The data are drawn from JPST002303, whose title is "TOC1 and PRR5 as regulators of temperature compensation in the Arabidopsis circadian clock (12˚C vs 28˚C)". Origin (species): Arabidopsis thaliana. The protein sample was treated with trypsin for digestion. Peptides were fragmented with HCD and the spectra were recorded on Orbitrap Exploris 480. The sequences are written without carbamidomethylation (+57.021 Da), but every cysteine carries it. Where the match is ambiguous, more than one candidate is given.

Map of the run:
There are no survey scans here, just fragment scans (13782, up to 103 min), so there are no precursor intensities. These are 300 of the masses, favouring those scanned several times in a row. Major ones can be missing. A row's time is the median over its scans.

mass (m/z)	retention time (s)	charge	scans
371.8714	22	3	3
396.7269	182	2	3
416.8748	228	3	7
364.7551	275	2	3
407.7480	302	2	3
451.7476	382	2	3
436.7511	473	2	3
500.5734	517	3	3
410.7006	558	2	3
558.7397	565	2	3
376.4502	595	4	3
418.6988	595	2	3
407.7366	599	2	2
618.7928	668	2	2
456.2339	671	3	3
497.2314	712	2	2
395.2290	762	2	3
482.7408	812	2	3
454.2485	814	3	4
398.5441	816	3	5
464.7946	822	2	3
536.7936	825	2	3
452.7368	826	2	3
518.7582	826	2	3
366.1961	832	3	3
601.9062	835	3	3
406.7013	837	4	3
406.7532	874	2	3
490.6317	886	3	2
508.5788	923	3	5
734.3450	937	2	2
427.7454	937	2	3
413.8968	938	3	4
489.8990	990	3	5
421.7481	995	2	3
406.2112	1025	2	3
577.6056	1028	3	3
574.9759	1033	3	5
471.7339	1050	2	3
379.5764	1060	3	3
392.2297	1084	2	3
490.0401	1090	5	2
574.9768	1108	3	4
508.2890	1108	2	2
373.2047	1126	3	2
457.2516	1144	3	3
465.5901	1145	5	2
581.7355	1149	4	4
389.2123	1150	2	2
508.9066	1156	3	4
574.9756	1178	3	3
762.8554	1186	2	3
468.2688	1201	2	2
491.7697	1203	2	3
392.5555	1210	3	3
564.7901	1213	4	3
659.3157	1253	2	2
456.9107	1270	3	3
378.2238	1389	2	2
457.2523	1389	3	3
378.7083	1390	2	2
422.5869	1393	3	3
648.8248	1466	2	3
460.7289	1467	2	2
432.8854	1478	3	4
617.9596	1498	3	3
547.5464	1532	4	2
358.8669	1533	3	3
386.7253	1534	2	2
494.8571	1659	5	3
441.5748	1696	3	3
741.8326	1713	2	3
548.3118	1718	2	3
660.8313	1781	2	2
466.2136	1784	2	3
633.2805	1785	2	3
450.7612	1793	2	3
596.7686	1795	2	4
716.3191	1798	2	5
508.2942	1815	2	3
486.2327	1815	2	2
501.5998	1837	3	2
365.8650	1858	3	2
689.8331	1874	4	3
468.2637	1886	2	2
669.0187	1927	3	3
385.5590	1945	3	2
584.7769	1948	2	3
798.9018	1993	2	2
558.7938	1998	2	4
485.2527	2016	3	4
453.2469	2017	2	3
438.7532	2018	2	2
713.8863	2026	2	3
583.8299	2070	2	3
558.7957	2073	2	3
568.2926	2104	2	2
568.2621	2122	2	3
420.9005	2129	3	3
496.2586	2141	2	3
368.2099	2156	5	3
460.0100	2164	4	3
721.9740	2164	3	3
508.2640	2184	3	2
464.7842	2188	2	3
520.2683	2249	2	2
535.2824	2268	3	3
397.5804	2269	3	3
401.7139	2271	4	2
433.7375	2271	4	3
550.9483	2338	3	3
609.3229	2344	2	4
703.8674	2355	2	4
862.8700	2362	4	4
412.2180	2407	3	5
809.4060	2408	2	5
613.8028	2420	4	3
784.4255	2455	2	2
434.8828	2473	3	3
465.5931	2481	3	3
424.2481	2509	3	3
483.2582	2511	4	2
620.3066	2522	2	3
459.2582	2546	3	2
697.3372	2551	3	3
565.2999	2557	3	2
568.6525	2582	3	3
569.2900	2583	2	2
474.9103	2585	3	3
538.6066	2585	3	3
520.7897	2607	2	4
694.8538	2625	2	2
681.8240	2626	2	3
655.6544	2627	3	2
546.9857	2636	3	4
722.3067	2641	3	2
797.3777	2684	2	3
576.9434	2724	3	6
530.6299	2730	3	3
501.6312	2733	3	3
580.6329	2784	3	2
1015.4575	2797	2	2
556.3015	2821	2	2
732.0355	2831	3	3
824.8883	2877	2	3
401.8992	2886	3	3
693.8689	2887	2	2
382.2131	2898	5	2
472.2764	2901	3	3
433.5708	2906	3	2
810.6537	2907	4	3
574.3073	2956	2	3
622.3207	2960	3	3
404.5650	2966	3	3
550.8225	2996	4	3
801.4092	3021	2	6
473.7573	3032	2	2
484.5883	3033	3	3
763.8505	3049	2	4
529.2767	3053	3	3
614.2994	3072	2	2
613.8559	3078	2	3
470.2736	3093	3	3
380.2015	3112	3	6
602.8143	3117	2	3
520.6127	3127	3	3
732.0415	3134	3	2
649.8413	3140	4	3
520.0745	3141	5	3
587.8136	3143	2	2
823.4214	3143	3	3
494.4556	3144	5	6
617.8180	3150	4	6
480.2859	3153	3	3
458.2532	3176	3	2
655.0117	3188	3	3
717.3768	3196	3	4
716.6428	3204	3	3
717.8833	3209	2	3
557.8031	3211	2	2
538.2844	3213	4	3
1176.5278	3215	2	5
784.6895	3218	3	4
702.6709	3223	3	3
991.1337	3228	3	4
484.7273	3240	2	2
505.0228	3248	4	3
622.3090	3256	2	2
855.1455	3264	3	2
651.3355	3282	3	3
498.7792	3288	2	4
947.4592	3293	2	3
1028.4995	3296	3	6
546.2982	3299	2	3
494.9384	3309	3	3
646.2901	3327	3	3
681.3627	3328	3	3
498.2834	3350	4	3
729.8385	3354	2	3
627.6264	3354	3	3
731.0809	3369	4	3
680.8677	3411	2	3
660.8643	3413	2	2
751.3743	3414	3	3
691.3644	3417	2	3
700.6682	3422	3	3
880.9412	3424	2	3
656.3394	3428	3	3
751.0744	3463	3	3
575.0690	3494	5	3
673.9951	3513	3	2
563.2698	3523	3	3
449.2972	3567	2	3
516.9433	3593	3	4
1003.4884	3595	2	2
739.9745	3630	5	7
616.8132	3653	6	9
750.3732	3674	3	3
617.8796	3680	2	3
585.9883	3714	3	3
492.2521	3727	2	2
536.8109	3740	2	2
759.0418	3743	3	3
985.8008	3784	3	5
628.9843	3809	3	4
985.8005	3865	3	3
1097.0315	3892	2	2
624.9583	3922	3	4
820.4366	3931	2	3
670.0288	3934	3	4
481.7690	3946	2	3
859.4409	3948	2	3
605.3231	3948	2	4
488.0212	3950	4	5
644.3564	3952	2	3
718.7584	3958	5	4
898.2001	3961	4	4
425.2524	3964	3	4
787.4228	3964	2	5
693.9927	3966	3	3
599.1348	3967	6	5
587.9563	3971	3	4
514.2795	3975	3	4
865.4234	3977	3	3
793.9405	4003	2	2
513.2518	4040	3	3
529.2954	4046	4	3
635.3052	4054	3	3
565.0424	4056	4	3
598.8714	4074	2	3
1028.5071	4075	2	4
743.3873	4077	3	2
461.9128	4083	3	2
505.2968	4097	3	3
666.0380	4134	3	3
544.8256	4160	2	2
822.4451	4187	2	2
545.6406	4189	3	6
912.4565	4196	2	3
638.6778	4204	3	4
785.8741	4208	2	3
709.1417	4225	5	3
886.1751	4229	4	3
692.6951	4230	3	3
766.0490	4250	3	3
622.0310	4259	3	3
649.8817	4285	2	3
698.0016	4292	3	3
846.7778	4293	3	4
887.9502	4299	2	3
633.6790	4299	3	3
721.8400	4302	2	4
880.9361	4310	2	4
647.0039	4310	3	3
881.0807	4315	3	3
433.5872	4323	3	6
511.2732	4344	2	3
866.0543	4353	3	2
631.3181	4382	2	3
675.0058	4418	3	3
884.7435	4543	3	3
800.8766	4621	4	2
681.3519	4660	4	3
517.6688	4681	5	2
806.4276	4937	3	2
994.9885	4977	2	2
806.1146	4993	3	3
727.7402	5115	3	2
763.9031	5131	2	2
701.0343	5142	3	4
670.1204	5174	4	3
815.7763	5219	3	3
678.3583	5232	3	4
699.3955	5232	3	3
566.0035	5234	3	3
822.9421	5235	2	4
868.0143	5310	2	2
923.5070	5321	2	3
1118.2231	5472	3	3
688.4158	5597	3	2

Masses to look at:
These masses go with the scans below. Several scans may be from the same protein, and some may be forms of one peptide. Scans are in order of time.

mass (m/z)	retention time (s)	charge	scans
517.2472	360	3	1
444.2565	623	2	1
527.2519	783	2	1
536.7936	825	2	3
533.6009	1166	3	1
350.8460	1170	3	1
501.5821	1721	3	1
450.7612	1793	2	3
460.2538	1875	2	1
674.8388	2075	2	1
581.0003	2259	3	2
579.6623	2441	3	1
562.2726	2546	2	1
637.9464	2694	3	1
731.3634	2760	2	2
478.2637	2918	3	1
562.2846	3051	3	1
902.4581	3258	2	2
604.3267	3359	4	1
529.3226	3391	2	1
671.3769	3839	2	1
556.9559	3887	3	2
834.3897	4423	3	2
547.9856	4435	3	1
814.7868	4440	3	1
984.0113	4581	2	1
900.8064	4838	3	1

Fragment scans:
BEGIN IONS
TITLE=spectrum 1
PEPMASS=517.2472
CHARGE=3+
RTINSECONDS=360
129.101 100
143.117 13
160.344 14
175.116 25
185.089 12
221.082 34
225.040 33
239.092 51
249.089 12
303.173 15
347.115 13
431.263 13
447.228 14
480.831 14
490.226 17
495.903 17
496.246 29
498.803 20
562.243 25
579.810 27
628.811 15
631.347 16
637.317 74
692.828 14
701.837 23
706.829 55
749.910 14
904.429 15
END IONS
Top hit: M[Oxidation]EDERIEAEKQR
Certainty: 0.99
Source protein: Large ribosomal subunit protein bL9c (RPL9, P25864)
Annotated peaks: y1 175.116, a2 249.089, y2 303.173, y3 431.263, y9^2+ 579.810, y10-NH3^2+ 628.811, y5 631.347, y10^2+ 637.317, y11-H2O^2+ 692.828, y11^2+ 701.837

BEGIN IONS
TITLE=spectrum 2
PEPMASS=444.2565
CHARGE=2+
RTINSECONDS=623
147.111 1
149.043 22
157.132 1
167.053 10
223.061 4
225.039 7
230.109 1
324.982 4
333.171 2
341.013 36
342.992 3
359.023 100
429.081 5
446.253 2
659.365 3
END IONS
Top hit: ERRLDAK
Certainty: 0.90
Source protein: SNW/SKI-interacting protein (SKIP, O80653)
Annotated peaks: y1 147.111, y3 333.171, y4 446.253

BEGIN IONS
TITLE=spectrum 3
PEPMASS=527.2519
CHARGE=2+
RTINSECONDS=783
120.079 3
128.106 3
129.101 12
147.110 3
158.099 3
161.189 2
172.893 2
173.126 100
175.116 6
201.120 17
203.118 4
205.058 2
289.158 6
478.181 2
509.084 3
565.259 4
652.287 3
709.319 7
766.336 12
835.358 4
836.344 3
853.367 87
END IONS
Top hit: TVSGGSFENR
Certainty: 0.99
Source protein: Uncharacterized protein (AN1_LOCUS15393, A0A654FEI1)
Annotated peaks: imm F 120.079, a2 173.126, y1 175.116, b2 201.120, y2 289.158, y4 565.259, y6 709.319, y7 766.336, y8-H2O 835.358, y8-NH3 836.344, y8 853.367

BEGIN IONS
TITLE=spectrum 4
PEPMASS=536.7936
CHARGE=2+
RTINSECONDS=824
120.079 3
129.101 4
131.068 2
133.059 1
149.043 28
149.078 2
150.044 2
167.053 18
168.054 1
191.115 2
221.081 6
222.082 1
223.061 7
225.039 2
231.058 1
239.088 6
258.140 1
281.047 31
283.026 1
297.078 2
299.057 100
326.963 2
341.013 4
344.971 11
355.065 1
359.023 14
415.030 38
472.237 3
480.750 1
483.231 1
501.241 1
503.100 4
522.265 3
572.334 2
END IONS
Top hit: none found

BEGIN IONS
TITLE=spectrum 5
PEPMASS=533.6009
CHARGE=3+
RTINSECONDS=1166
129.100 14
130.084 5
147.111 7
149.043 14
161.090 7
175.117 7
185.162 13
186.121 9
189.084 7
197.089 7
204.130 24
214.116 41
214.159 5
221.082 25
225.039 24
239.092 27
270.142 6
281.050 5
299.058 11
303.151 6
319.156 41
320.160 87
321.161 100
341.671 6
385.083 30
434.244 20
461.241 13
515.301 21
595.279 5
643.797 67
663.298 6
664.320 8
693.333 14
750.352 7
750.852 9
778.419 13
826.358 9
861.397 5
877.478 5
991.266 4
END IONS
Top hit: VNVPGRDTPSDAQSR
Certainty: 0.99
Source protein: Exocyst complex component SEC8 (SEC8, Q93YU5)
Annotated peaks: y1 175.117, a2 186.121, b2-NH3 197.089, b2 214.116, y4 461.241, y11^2+ 595.279, y12^2+ 643.797, y6 663.298, y13^2+ 693.333, y14^2+ 750.352, y14^2+ isotope 750.852, y8 861.397

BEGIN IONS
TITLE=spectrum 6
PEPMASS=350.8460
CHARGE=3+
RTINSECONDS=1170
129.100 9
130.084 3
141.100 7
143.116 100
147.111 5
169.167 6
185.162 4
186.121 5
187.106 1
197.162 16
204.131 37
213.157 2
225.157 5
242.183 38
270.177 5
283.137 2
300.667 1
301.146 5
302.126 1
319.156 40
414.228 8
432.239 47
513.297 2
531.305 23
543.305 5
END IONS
Top hit: YNNVQLDGK
Certainty: 0.95
Source protein: THO complex subunit 4B (ALY2, Q8L719)
Annotated peaks: y1-NH3 130.084, y1 147.111, y2-NH3 187.106, y2 204.131, y3-H2O 301.146, y3 319.156, y4-H2O 414.228, y4 432.239

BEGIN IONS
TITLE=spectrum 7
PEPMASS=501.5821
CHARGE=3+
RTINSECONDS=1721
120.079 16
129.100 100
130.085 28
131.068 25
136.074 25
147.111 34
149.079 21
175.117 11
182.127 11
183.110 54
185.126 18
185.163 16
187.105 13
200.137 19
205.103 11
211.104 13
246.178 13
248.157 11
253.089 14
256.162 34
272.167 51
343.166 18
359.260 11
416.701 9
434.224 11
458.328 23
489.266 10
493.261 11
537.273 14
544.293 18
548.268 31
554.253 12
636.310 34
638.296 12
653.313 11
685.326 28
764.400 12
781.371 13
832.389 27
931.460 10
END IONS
Top hit: QVDSAAVFHNASTR
Certainty: 0.99
Source protein: Delta-1-pyrroline-5-carboxylate synthase A (P5CSA, P54887) (or a close relative)
Annotated peaks: imm F 120.079, y1 175.117, a2 200.137, b2-NH3 211.104, b3 343.166, y7^2+ 416.701, y4 434.224, y10^2+ 537.273, y5 548.268, b6-H2O 554.253, y12^2+ 638.296, b7-H2O 653.313, y6 685.326, y7 832.389, y8 931.460

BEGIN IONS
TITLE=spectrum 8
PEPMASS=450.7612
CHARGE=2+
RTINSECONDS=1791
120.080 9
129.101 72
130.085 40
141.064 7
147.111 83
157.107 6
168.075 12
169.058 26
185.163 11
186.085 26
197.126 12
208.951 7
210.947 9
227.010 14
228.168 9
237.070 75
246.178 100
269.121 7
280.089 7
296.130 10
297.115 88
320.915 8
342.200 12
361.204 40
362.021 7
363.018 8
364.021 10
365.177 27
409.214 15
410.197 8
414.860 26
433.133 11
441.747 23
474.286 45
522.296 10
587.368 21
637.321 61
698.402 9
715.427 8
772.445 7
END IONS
Top hit: QGQLLDVK
Certainty: 0.99
Source protein: Large ribosomal subunit protein bL9c (RPL9, P25864)
Annotated peaks: y1-H2O 129.101, y1-NH3 130.085, y1 147.111, b2-H2O 168.075, b2-NH3 169.058, b2 186.085, y2-H2O 228.168, y2 246.178, b3-H2O 296.130, b3-NH3 297.115, LLD internal 342.200, y3 361.204, b4-H2O 409.214, b4-NH3 410.197, precursor-H2O^2+ 441.747, y4 474.286, b5-H2O 522.296, y5 587.368, b6-H2O 637.321, y6-NH3 698.402, y6 715.427, y7 772.445

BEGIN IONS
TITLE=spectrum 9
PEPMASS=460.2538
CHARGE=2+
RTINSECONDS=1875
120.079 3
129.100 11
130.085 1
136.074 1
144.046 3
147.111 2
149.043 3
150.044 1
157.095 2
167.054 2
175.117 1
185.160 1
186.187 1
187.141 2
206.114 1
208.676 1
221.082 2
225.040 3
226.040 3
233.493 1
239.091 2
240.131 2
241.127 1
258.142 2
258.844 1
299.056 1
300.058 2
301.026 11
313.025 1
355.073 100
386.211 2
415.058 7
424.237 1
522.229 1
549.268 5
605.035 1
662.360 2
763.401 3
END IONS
Top hit: GVTLYGGPR
Certainty: 0.99
Source protein: Delta-1-pyrroline-5-carboxylate synthase A (P5CSA, P54887) (or a close relative)
Annotated peaks: a2 129.100, imm Y 136.074, b2 157.095, y1 175.117, b3-H2O 240.131, b3 258.142, y4 386.211, y5 549.268, y6 662.360, y7 763.401

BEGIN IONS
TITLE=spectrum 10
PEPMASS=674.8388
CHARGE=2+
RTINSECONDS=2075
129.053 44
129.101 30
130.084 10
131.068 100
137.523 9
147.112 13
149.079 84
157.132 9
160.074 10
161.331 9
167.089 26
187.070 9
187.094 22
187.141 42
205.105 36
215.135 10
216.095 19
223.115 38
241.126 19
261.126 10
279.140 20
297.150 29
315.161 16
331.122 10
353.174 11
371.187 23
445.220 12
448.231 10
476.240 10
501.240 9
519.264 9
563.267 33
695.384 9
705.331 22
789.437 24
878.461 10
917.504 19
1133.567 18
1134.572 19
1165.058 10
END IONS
Top hit: SQDTQLLSATER
Certainty: 0.90
Source protein: A_IG002N01.4 protein (A_IG002N01.4, O04604)
Annotated peaks: b2 216.095, b3 331.122, y4 476.240, y5 563.267, y7 789.437, y8 917.504, y10 1133.567, y10 isotope 1134.572

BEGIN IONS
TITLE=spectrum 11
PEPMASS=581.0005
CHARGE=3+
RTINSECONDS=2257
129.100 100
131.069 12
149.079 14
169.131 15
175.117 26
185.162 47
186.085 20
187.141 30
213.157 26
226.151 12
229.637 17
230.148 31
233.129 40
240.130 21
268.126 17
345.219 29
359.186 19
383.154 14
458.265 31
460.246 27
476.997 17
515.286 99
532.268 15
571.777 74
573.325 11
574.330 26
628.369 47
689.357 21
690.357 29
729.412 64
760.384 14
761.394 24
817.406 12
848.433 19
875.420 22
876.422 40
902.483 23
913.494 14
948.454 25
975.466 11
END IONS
Top hit: TKEPKVETVTLGPSVR
Certainty: 0.99
Source protein: Small ribosomal subunit protein uS11y (RPS14B, Q9CAX6)
Annotated peaks: y1 175.117, y4^2+ 229.637, b2 230.148, b3 359.186, y4 458.265, y5 515.286, y6 628.369, y7 729.412, b8 913.494

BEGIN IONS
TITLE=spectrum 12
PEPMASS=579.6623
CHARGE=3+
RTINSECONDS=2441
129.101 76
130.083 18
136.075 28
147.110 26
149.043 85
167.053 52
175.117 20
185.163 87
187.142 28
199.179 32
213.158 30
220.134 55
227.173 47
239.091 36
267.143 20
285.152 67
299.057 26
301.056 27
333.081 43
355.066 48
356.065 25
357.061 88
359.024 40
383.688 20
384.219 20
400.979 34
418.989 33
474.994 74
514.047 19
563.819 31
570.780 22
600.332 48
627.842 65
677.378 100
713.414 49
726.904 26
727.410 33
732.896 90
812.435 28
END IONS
Top hit: LGNVVEGNTQVPVVRR
Certainty: 0.90
Source protein: Protein TOC75-3, chloroplastic (TOC75-3, Q9STE8)
Annotated peaks: y1 175.117, b3-H2O 267.143, b3 285.152, b4 384.219, y11^2+ 627.842, y12^2+ 677.378, y13^2+ 726.904, y13^2+ isotope 727.410, y15^2+ 812.435

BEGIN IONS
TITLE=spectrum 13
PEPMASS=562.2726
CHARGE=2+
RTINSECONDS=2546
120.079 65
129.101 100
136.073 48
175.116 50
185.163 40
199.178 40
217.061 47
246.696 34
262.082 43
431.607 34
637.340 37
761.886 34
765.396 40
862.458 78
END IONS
Top hit: M[Oxidation]NPQMAFIR
Certainty: 0.99
Source protein: Sterol carrier protein 2 (SCP2, Q9FMN0)
Annotated peaks: imm F 120.079, y1 175.116, b2 262.082, y5 637.340, y6 765.396

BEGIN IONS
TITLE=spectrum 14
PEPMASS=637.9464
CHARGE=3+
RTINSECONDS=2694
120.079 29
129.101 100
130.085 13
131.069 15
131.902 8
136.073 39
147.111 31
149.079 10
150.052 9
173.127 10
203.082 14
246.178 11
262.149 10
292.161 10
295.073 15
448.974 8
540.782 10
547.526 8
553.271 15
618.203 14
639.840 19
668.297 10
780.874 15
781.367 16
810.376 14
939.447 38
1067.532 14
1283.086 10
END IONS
Top hit: M[Oxidation]M[Oxidation]GDSGAYKGTIDCFVK
Certainty: 0.90
Source protein: Mitochondrial uncoupling protein 1 (PUMP1, O81845)
Annotated peaks: imm F 120.079, y1-H2O 129.101, y1-NH3 130.085, imm Y 136.073, y1 147.111, y2 246.178, YK internal 292.161, b2 295.073, y4 553.271, y5 668.297, y8 939.447, y9 1067.532

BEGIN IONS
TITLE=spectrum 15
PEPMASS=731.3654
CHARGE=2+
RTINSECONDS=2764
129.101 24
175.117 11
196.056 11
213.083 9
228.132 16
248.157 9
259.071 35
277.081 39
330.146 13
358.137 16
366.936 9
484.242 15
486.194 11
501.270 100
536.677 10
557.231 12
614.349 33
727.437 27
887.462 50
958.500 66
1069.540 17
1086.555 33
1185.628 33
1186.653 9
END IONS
Top hit: EM[Oxidation]VQACLLPGATR
Certainty: 0.99
Source protein: Small ribosomal subunit protein uS14c (rps14, P56804)
Annotated peaks: y1 175.117, b2-CH4SO 213.083, VQ internal 228.132, b2-H2O 259.071, b2 277.081, b3-H2O 358.137, y5-NH3 484.242, b4-H2O 486.194, y5 501.270, b5-H2O 557.231, y6 614.349, y7 727.437, y8 887.462, y9 958.500, y10 1086.555, y11 1185.628

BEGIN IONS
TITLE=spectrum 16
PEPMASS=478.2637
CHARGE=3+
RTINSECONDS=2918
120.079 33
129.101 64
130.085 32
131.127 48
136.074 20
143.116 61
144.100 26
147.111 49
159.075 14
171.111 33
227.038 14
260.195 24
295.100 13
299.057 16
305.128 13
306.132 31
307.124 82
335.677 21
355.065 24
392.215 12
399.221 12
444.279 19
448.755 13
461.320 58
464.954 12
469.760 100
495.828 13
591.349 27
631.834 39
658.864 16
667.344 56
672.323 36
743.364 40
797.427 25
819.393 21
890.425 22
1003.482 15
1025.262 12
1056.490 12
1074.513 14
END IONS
Top hit: VATLRGEDFPSLK
Certainty: 0.90
Source protein: Uncharacterized protein (AN1_LOCUS15393, A0A654FEI1)
Annotated peaks: imm F 120.079, y1-H2O 129.101, y1-NH3 130.085, a2 143.116, y1 147.111, b2 171.111, y2 260.195, y4 444.279, y5 591.349, y11^2+ 631.834, y12^2+ 667.344

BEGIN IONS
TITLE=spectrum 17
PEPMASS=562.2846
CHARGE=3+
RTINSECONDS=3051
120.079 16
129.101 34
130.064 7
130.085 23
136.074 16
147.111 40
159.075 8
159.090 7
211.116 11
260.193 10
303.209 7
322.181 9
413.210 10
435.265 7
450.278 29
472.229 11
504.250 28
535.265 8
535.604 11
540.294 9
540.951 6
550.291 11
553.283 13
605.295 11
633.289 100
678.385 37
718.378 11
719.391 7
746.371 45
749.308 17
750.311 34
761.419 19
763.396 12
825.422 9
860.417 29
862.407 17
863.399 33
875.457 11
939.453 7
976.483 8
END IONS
Top hit: ARFEELNM[Oxidation]DLFRK
Certainty: 0.99
Source protein: Heat shock 70 kDa protein 1 (HSP70-1, P22953) (or a close relative)
Annotated peaks: imm F 120.079, y1-H2O 129.101, y1-NH3 130.085, y1 147.111, b2-NH3 211.116, y2 303.209, y6^2+ 413.210, y3 450.278, b4 504.250, precursor-CH4SO^3+ 540.951, a5 605.295, b5 633.289, y5 678.385, a6 718.378, b6 746.371, y6-CH4SO 761.419, y6 825.422, b7 860.417, y7-CH4SO 875.457, y7 939.453

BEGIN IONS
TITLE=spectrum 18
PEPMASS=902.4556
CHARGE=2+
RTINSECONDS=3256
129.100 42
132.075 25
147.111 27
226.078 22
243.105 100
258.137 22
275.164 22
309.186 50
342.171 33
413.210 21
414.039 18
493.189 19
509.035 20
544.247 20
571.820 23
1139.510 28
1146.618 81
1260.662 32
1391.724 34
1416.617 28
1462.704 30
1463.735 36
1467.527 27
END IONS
Top hit: NQVAMNPVNTVFDAKR
Certainty: 0.90
Source protein: Heat shock 70 kDa protein 1 (HSP70-1, P22953) (or a close relative)
Annotated peaks: b2-NH3 226.078, b2 243.105, b3 342.171, b4 413.210, b5 544.247, y10 1146.618, y11 1260.662, y12 1391.724, y13 1462.704

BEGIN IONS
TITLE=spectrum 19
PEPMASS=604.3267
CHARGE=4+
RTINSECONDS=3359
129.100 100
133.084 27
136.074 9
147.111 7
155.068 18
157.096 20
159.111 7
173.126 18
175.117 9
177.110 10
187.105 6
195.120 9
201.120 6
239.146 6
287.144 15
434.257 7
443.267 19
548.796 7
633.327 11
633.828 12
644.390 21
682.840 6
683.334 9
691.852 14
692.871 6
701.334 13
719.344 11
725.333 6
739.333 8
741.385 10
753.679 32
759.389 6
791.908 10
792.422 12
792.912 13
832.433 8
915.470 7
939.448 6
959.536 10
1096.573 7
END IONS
Top hit: LSSKDSTITVGTQHSLDPLTSVK
Certainty: 0.90
Source protein: Mitochondrial outer membrane protein porin 1 (VDAC1, Q9SRH5)
Annotated peaks: y1-H2O 129.100, y1 147.111, a2 173.126, b2 201.120, y4 434.257, y10^2+ 548.796, y6 644.390, y13-H2O^2+ 682.840, y13-NH3^2+ 683.334, y13^2+ 691.852, b7-H2O 701.334, b7 719.344, y14^2+ 741.385, y15^2+ 791.908, b8 832.433, b9-H2O 915.470, y9 959.536, y10 1096.573

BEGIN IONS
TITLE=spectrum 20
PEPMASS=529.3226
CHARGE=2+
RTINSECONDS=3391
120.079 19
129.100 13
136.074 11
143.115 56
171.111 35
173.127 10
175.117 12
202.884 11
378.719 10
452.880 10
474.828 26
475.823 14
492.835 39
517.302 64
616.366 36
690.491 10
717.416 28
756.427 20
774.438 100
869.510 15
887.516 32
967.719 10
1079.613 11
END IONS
Top hit: GLLGTVGTIAR
Certainty: 0.99
Source protein: Mitochondrial uncoupling protein 1 (PUMP1, O81845)
Annotated peaks: a2 143.115, b2 171.111, y1 175.117, y8-H2O^2+ 378.719, y5 517.302, y6 616.366, y7 717.416, y8-H2O 756.427, y8 774.438, y9-H2O 869.510, y9 887.516

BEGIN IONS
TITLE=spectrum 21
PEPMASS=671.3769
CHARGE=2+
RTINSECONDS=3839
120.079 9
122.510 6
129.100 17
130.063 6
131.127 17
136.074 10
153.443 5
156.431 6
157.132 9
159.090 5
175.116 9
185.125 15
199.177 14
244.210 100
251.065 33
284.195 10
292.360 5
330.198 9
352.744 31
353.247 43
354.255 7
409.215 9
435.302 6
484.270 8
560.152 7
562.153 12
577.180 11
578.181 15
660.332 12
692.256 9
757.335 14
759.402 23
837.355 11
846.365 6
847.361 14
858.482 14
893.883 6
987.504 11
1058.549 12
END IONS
Top hit: ALVAEVVGNLSNR
Certainty: 0.99
Source protein: DExH-box ATP-dependent RNA helicase DExH12 (BRR2A, Q9SYP1)
Annotated peaks: a2 157.132, y1 175.116, b2 185.125, b3 284.195, b5 484.270, y6 660.332, y7 759.402, y8 858.482, y9 987.504, y10 1058.549

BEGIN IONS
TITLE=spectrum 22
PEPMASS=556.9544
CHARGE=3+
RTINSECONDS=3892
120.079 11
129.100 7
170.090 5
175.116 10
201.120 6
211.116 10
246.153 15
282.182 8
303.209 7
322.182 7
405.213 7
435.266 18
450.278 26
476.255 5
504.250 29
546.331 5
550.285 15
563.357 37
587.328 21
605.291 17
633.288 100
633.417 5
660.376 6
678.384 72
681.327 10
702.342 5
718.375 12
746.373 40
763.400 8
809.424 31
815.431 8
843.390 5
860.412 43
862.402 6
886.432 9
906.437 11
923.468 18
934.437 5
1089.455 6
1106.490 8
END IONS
Against scan 17, this peptide measures about 15.99 Da lighter. The peaks in common include scan 17's b4, b5, b6, b7, y2, y3 and y5. Shifted by that mass, divided by the ion's charge: that scan's y6 to 809.424, y6^2+ to 405.213, y7 to 923.468.
Top hit: ARFEELNMDLFRK
Certainty: 0.99
Source protein: Heat shock 70 kDa protein 1 (HSP70-1, P22953) (or a close relative)
Annotated peaks: imm F 120.079, y1-H2O 129.100, b2-NH3 211.116, y4^2+ 282.182, y2 303.209, y6^2+ 405.213, y3 450.278, a4 476.255, b4 504.250, y4-NH3 546.331, y4 563.357, b5 633.288, y5-H2O 660.376, y5 678.384, a6 718.375, b6 746.373, y6 809.424, b7-NH3 843.390, b7 860.412, y7-NH3 906.437, y7 923.468, b9-NH3 1089.455, b9 1106.490

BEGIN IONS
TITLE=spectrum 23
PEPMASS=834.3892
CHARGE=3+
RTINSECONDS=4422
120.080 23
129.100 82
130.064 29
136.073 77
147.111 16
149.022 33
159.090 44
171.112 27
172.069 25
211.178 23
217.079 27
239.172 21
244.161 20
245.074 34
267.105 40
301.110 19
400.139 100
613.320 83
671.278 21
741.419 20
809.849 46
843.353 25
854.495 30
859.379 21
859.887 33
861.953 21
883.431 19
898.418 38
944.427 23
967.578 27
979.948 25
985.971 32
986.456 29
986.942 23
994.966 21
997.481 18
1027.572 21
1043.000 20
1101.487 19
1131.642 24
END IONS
Top hit: LGENEYHLFRDEDVLGTLHED
Certainty: 0.90
Source protein: 10 kDa chaperonin, mitochondrial (CPN10, P34893)
Annotated peaks: imm F 120.080, imm Y 136.073, b2 171.112, y2-H2O 245.074, HE internal 267.105, GEN internal 301.110, y3 400.139, y6 671.278, b13^2+ 809.849, b7 843.353, b14^2+ 859.379, b14^2+ isotope 859.887, y8 883.431, y15^2+ 898.418, b16^2+ 944.427, y16^2+ 979.948, b17^2+ 994.966, y18^2+ 1101.487

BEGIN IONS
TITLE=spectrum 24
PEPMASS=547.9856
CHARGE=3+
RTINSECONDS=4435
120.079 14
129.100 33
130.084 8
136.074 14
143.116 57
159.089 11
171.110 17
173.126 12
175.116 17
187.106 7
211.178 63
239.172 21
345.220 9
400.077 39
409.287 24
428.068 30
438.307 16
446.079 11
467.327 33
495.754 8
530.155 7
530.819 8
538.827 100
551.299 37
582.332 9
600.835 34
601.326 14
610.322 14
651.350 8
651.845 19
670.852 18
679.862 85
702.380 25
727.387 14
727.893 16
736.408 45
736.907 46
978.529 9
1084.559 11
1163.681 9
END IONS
Top hit: GLLGTVGTIAREEGLR
Certainty: 0.90
Source protein: Mitochondrial uncoupling protein 1 (PUMP1, O81845)
Annotated peaks: a2 143.116, b2 171.110, y1 175.116, y3 345.220, y10^2+ 551.299, y11^2+ 600.835, y12^2+ 651.350, y13-H2O^2+ 670.852, y13^2+ 679.862, y14-H2O^2+ 727.387, y14-NH3^2+ 727.893, y14^2+ 736.408, y14^2+ isotope 736.907, y10-NH3 1084.559

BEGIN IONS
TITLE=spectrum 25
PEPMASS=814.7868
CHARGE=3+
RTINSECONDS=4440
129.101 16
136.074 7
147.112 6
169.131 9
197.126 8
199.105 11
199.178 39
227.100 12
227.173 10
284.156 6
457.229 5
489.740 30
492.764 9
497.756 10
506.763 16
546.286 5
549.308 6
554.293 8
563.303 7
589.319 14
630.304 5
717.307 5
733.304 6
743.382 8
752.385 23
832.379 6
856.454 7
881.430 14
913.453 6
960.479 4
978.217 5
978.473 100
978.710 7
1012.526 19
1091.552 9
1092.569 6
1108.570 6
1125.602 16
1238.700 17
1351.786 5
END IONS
Top hit: LIPVSVKEGDTVLLPEYGGTQVK
Certainty: 0.90
Source protein: 10 kDa chaperonin, mitochondrial (CPN10, P34893)
Annotated peaks: y1-H2O 129.101, imm Y 136.074, y1 147.112, PV-CO internal 169.131, PV internal 197.126, PE-CO internal 199.105, a2 199.178, PE internal 227.100, b2 227.173, PVS internal 284.156, y9^2+ 489.740, y10^2+ 546.286, y6 589.319, y7 752.385, y8 881.430, y9-H2O 960.479, y9 978.473, y10 1091.552, y21^2+ 1108.570, b12 1238.700, b13 1351.786

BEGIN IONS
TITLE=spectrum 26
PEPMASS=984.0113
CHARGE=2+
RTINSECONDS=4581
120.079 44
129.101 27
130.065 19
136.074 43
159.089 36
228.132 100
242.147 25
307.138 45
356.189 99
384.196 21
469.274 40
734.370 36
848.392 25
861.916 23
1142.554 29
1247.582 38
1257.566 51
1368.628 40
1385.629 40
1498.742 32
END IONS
Top hit: VQQLLQDFFNGKELCK
Certainty: 0.90
Source protein: Heat shock 70 kDa protein 1 (HSP70-1, P22953) (or a close relative)
Annotated peaks: imm F 120.079, y1-H2O 129.101, b2 228.132, QL internal 242.147, y2 307.138, b3 356.189, b4 469.274, y6 734.370, y14-NH3^2+ 861.916, y9 1142.554, y10 1257.566, y11-NH3 1368.628, y11 1385.629, y12 1498.742

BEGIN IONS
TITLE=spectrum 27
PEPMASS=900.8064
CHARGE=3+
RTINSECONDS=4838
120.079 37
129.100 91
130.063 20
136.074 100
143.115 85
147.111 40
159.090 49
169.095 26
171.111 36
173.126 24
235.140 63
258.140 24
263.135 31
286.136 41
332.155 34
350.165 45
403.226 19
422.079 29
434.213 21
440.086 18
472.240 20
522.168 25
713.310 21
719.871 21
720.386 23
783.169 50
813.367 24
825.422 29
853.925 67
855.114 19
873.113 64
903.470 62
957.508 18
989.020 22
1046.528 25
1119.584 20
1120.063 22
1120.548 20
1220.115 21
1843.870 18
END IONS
Top hit: YVSLFDGIVGPNPDIRPINTEGAQK
Certainty: 0.90
Source protein: non-specific serine/threonine protein kinase (AT9943_LOCUS7689, A0A7G2EDA2)
Annotated peaks: imm F 120.079, y1-H2O 129.100, imm Y 136.074, y1 147.111, a2 235.140, y2-NH3 258.140, b2 263.135, DGI internal 286.136, b3-H2O 332.155, b3 350.165, y4 403.226, y13^2+ 719.871, y15^2+ 825.422, y16^2+ 853.925, y17^2+ 903.470, y21^2+ 1119.584

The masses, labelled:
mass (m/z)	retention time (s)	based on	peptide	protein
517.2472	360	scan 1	M[Oxidation]EDERIEAEKQR	RPL9
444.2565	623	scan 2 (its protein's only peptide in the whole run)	ERRLDAK	SKIP (rests on one peptide)
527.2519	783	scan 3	TVSGGSFENR	Uncharacterized protein (A0A654FEI1)
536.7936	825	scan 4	unknown	-
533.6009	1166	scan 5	VNVPGRDTPSDAQSR	SEC8
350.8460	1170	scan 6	YNNVQLDGK	ALY2
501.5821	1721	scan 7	QVDSAAVFHNASTR	P5CSA (or a close relative)
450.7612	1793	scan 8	QGQLLDVK	RPL9
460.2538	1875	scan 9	GVTLYGGPR	P5CSA (or a close relative)
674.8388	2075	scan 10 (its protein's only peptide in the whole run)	SQDTQLLSATER	A_IG002N01.4 protein (O04604) (rests on one peptide)
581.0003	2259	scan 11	TKEPKVETVTLGPSVR	RPS14B
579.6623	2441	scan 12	LGNVVEGNTQVPVVRR	TOC75-3
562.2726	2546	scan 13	M[Oxidation]NPQMAFIR	SCP2
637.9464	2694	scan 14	M[Oxidation]M[Oxidation]GDSGAYKGTIDCFVK	PUMP1
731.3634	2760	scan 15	EM[Oxidation]VQACLLPGATR	rps14
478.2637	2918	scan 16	VATLRGEDFPSLK	Uncharacterized protein (A0A654FEI1)
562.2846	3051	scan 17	ARFEELNM[Oxidation]DLFRK	HSP70-1 (or a close relative)
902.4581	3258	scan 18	NQVAMNPVNTVFDAKR	HSP70-1 (or a close relative)
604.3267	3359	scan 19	LSSKDSTITVGTQHSLDPLTSVK	VDAC1
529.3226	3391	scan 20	GLLGTVGTIAR	PUMP1
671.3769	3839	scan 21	ALVAEVVGNLSNR	BRR2A
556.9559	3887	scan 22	ARFEELNMDLFRK	HSP70-1 (or a close relative)
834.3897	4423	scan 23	LGENEYHLFRDEDVLGTLHED	CPN10
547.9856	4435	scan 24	GLLGTVGTIAREEGLR	PUMP1
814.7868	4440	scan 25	LIPVSVKEGDTVLLPEYGGTQVK	CPN10
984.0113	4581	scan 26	VQQLLQDFFNGKELCK	HSP70-1 (or a close relative)
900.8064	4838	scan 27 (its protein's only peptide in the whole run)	YVSLFDGIVGPNPDIRPINTEGAQK	non-specific serine/threonine protein kinase (A0A7G2EDA2) (rests on one peptide)

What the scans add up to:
- Scans 1 and 8: 2 peptides of Large ribosomal subunit protein bL9c (RPL9, P25864). These scans cover residues 64-71 and 98-109 of its 197 residues.
- Scans 3 and 16: 2 peptides of Uncharacterized protein (AN1_LOCUS15393, A0A654FEI1). These scans cover residues 165-177 and 1441-1450 of its 2212 residues.
- Scans 7 and 9: 2 peptides of Delta-1-pyrroline-5-carboxylate synthase A (P5CSA, P54887). These scans cover residues 572-580 and 642-655 of its 717 residues. Each could also come from a close relative.
- Scans 14, 20 and 24: 3 peptides of Mitochondrial uncoupling protein 1 (PUMP1, O81845). These scans cover residues 57-72 and 242-258 of its 306 residues.
- Scans 17, 18, 22 and 26: 3 peptides of Heat shock 70 kDa protein 1 (HSP70-1, P22953). These scans cover residues 60-75, 306-318 and 352-367 of its 651 residues. Each could also come from a close relative.
- Scans 23 and 25: 2 peptides of 10 kDa chaperonin, mitochondrial (CPN10, P34893). These scans cover residues 55-98 of its 98 residues.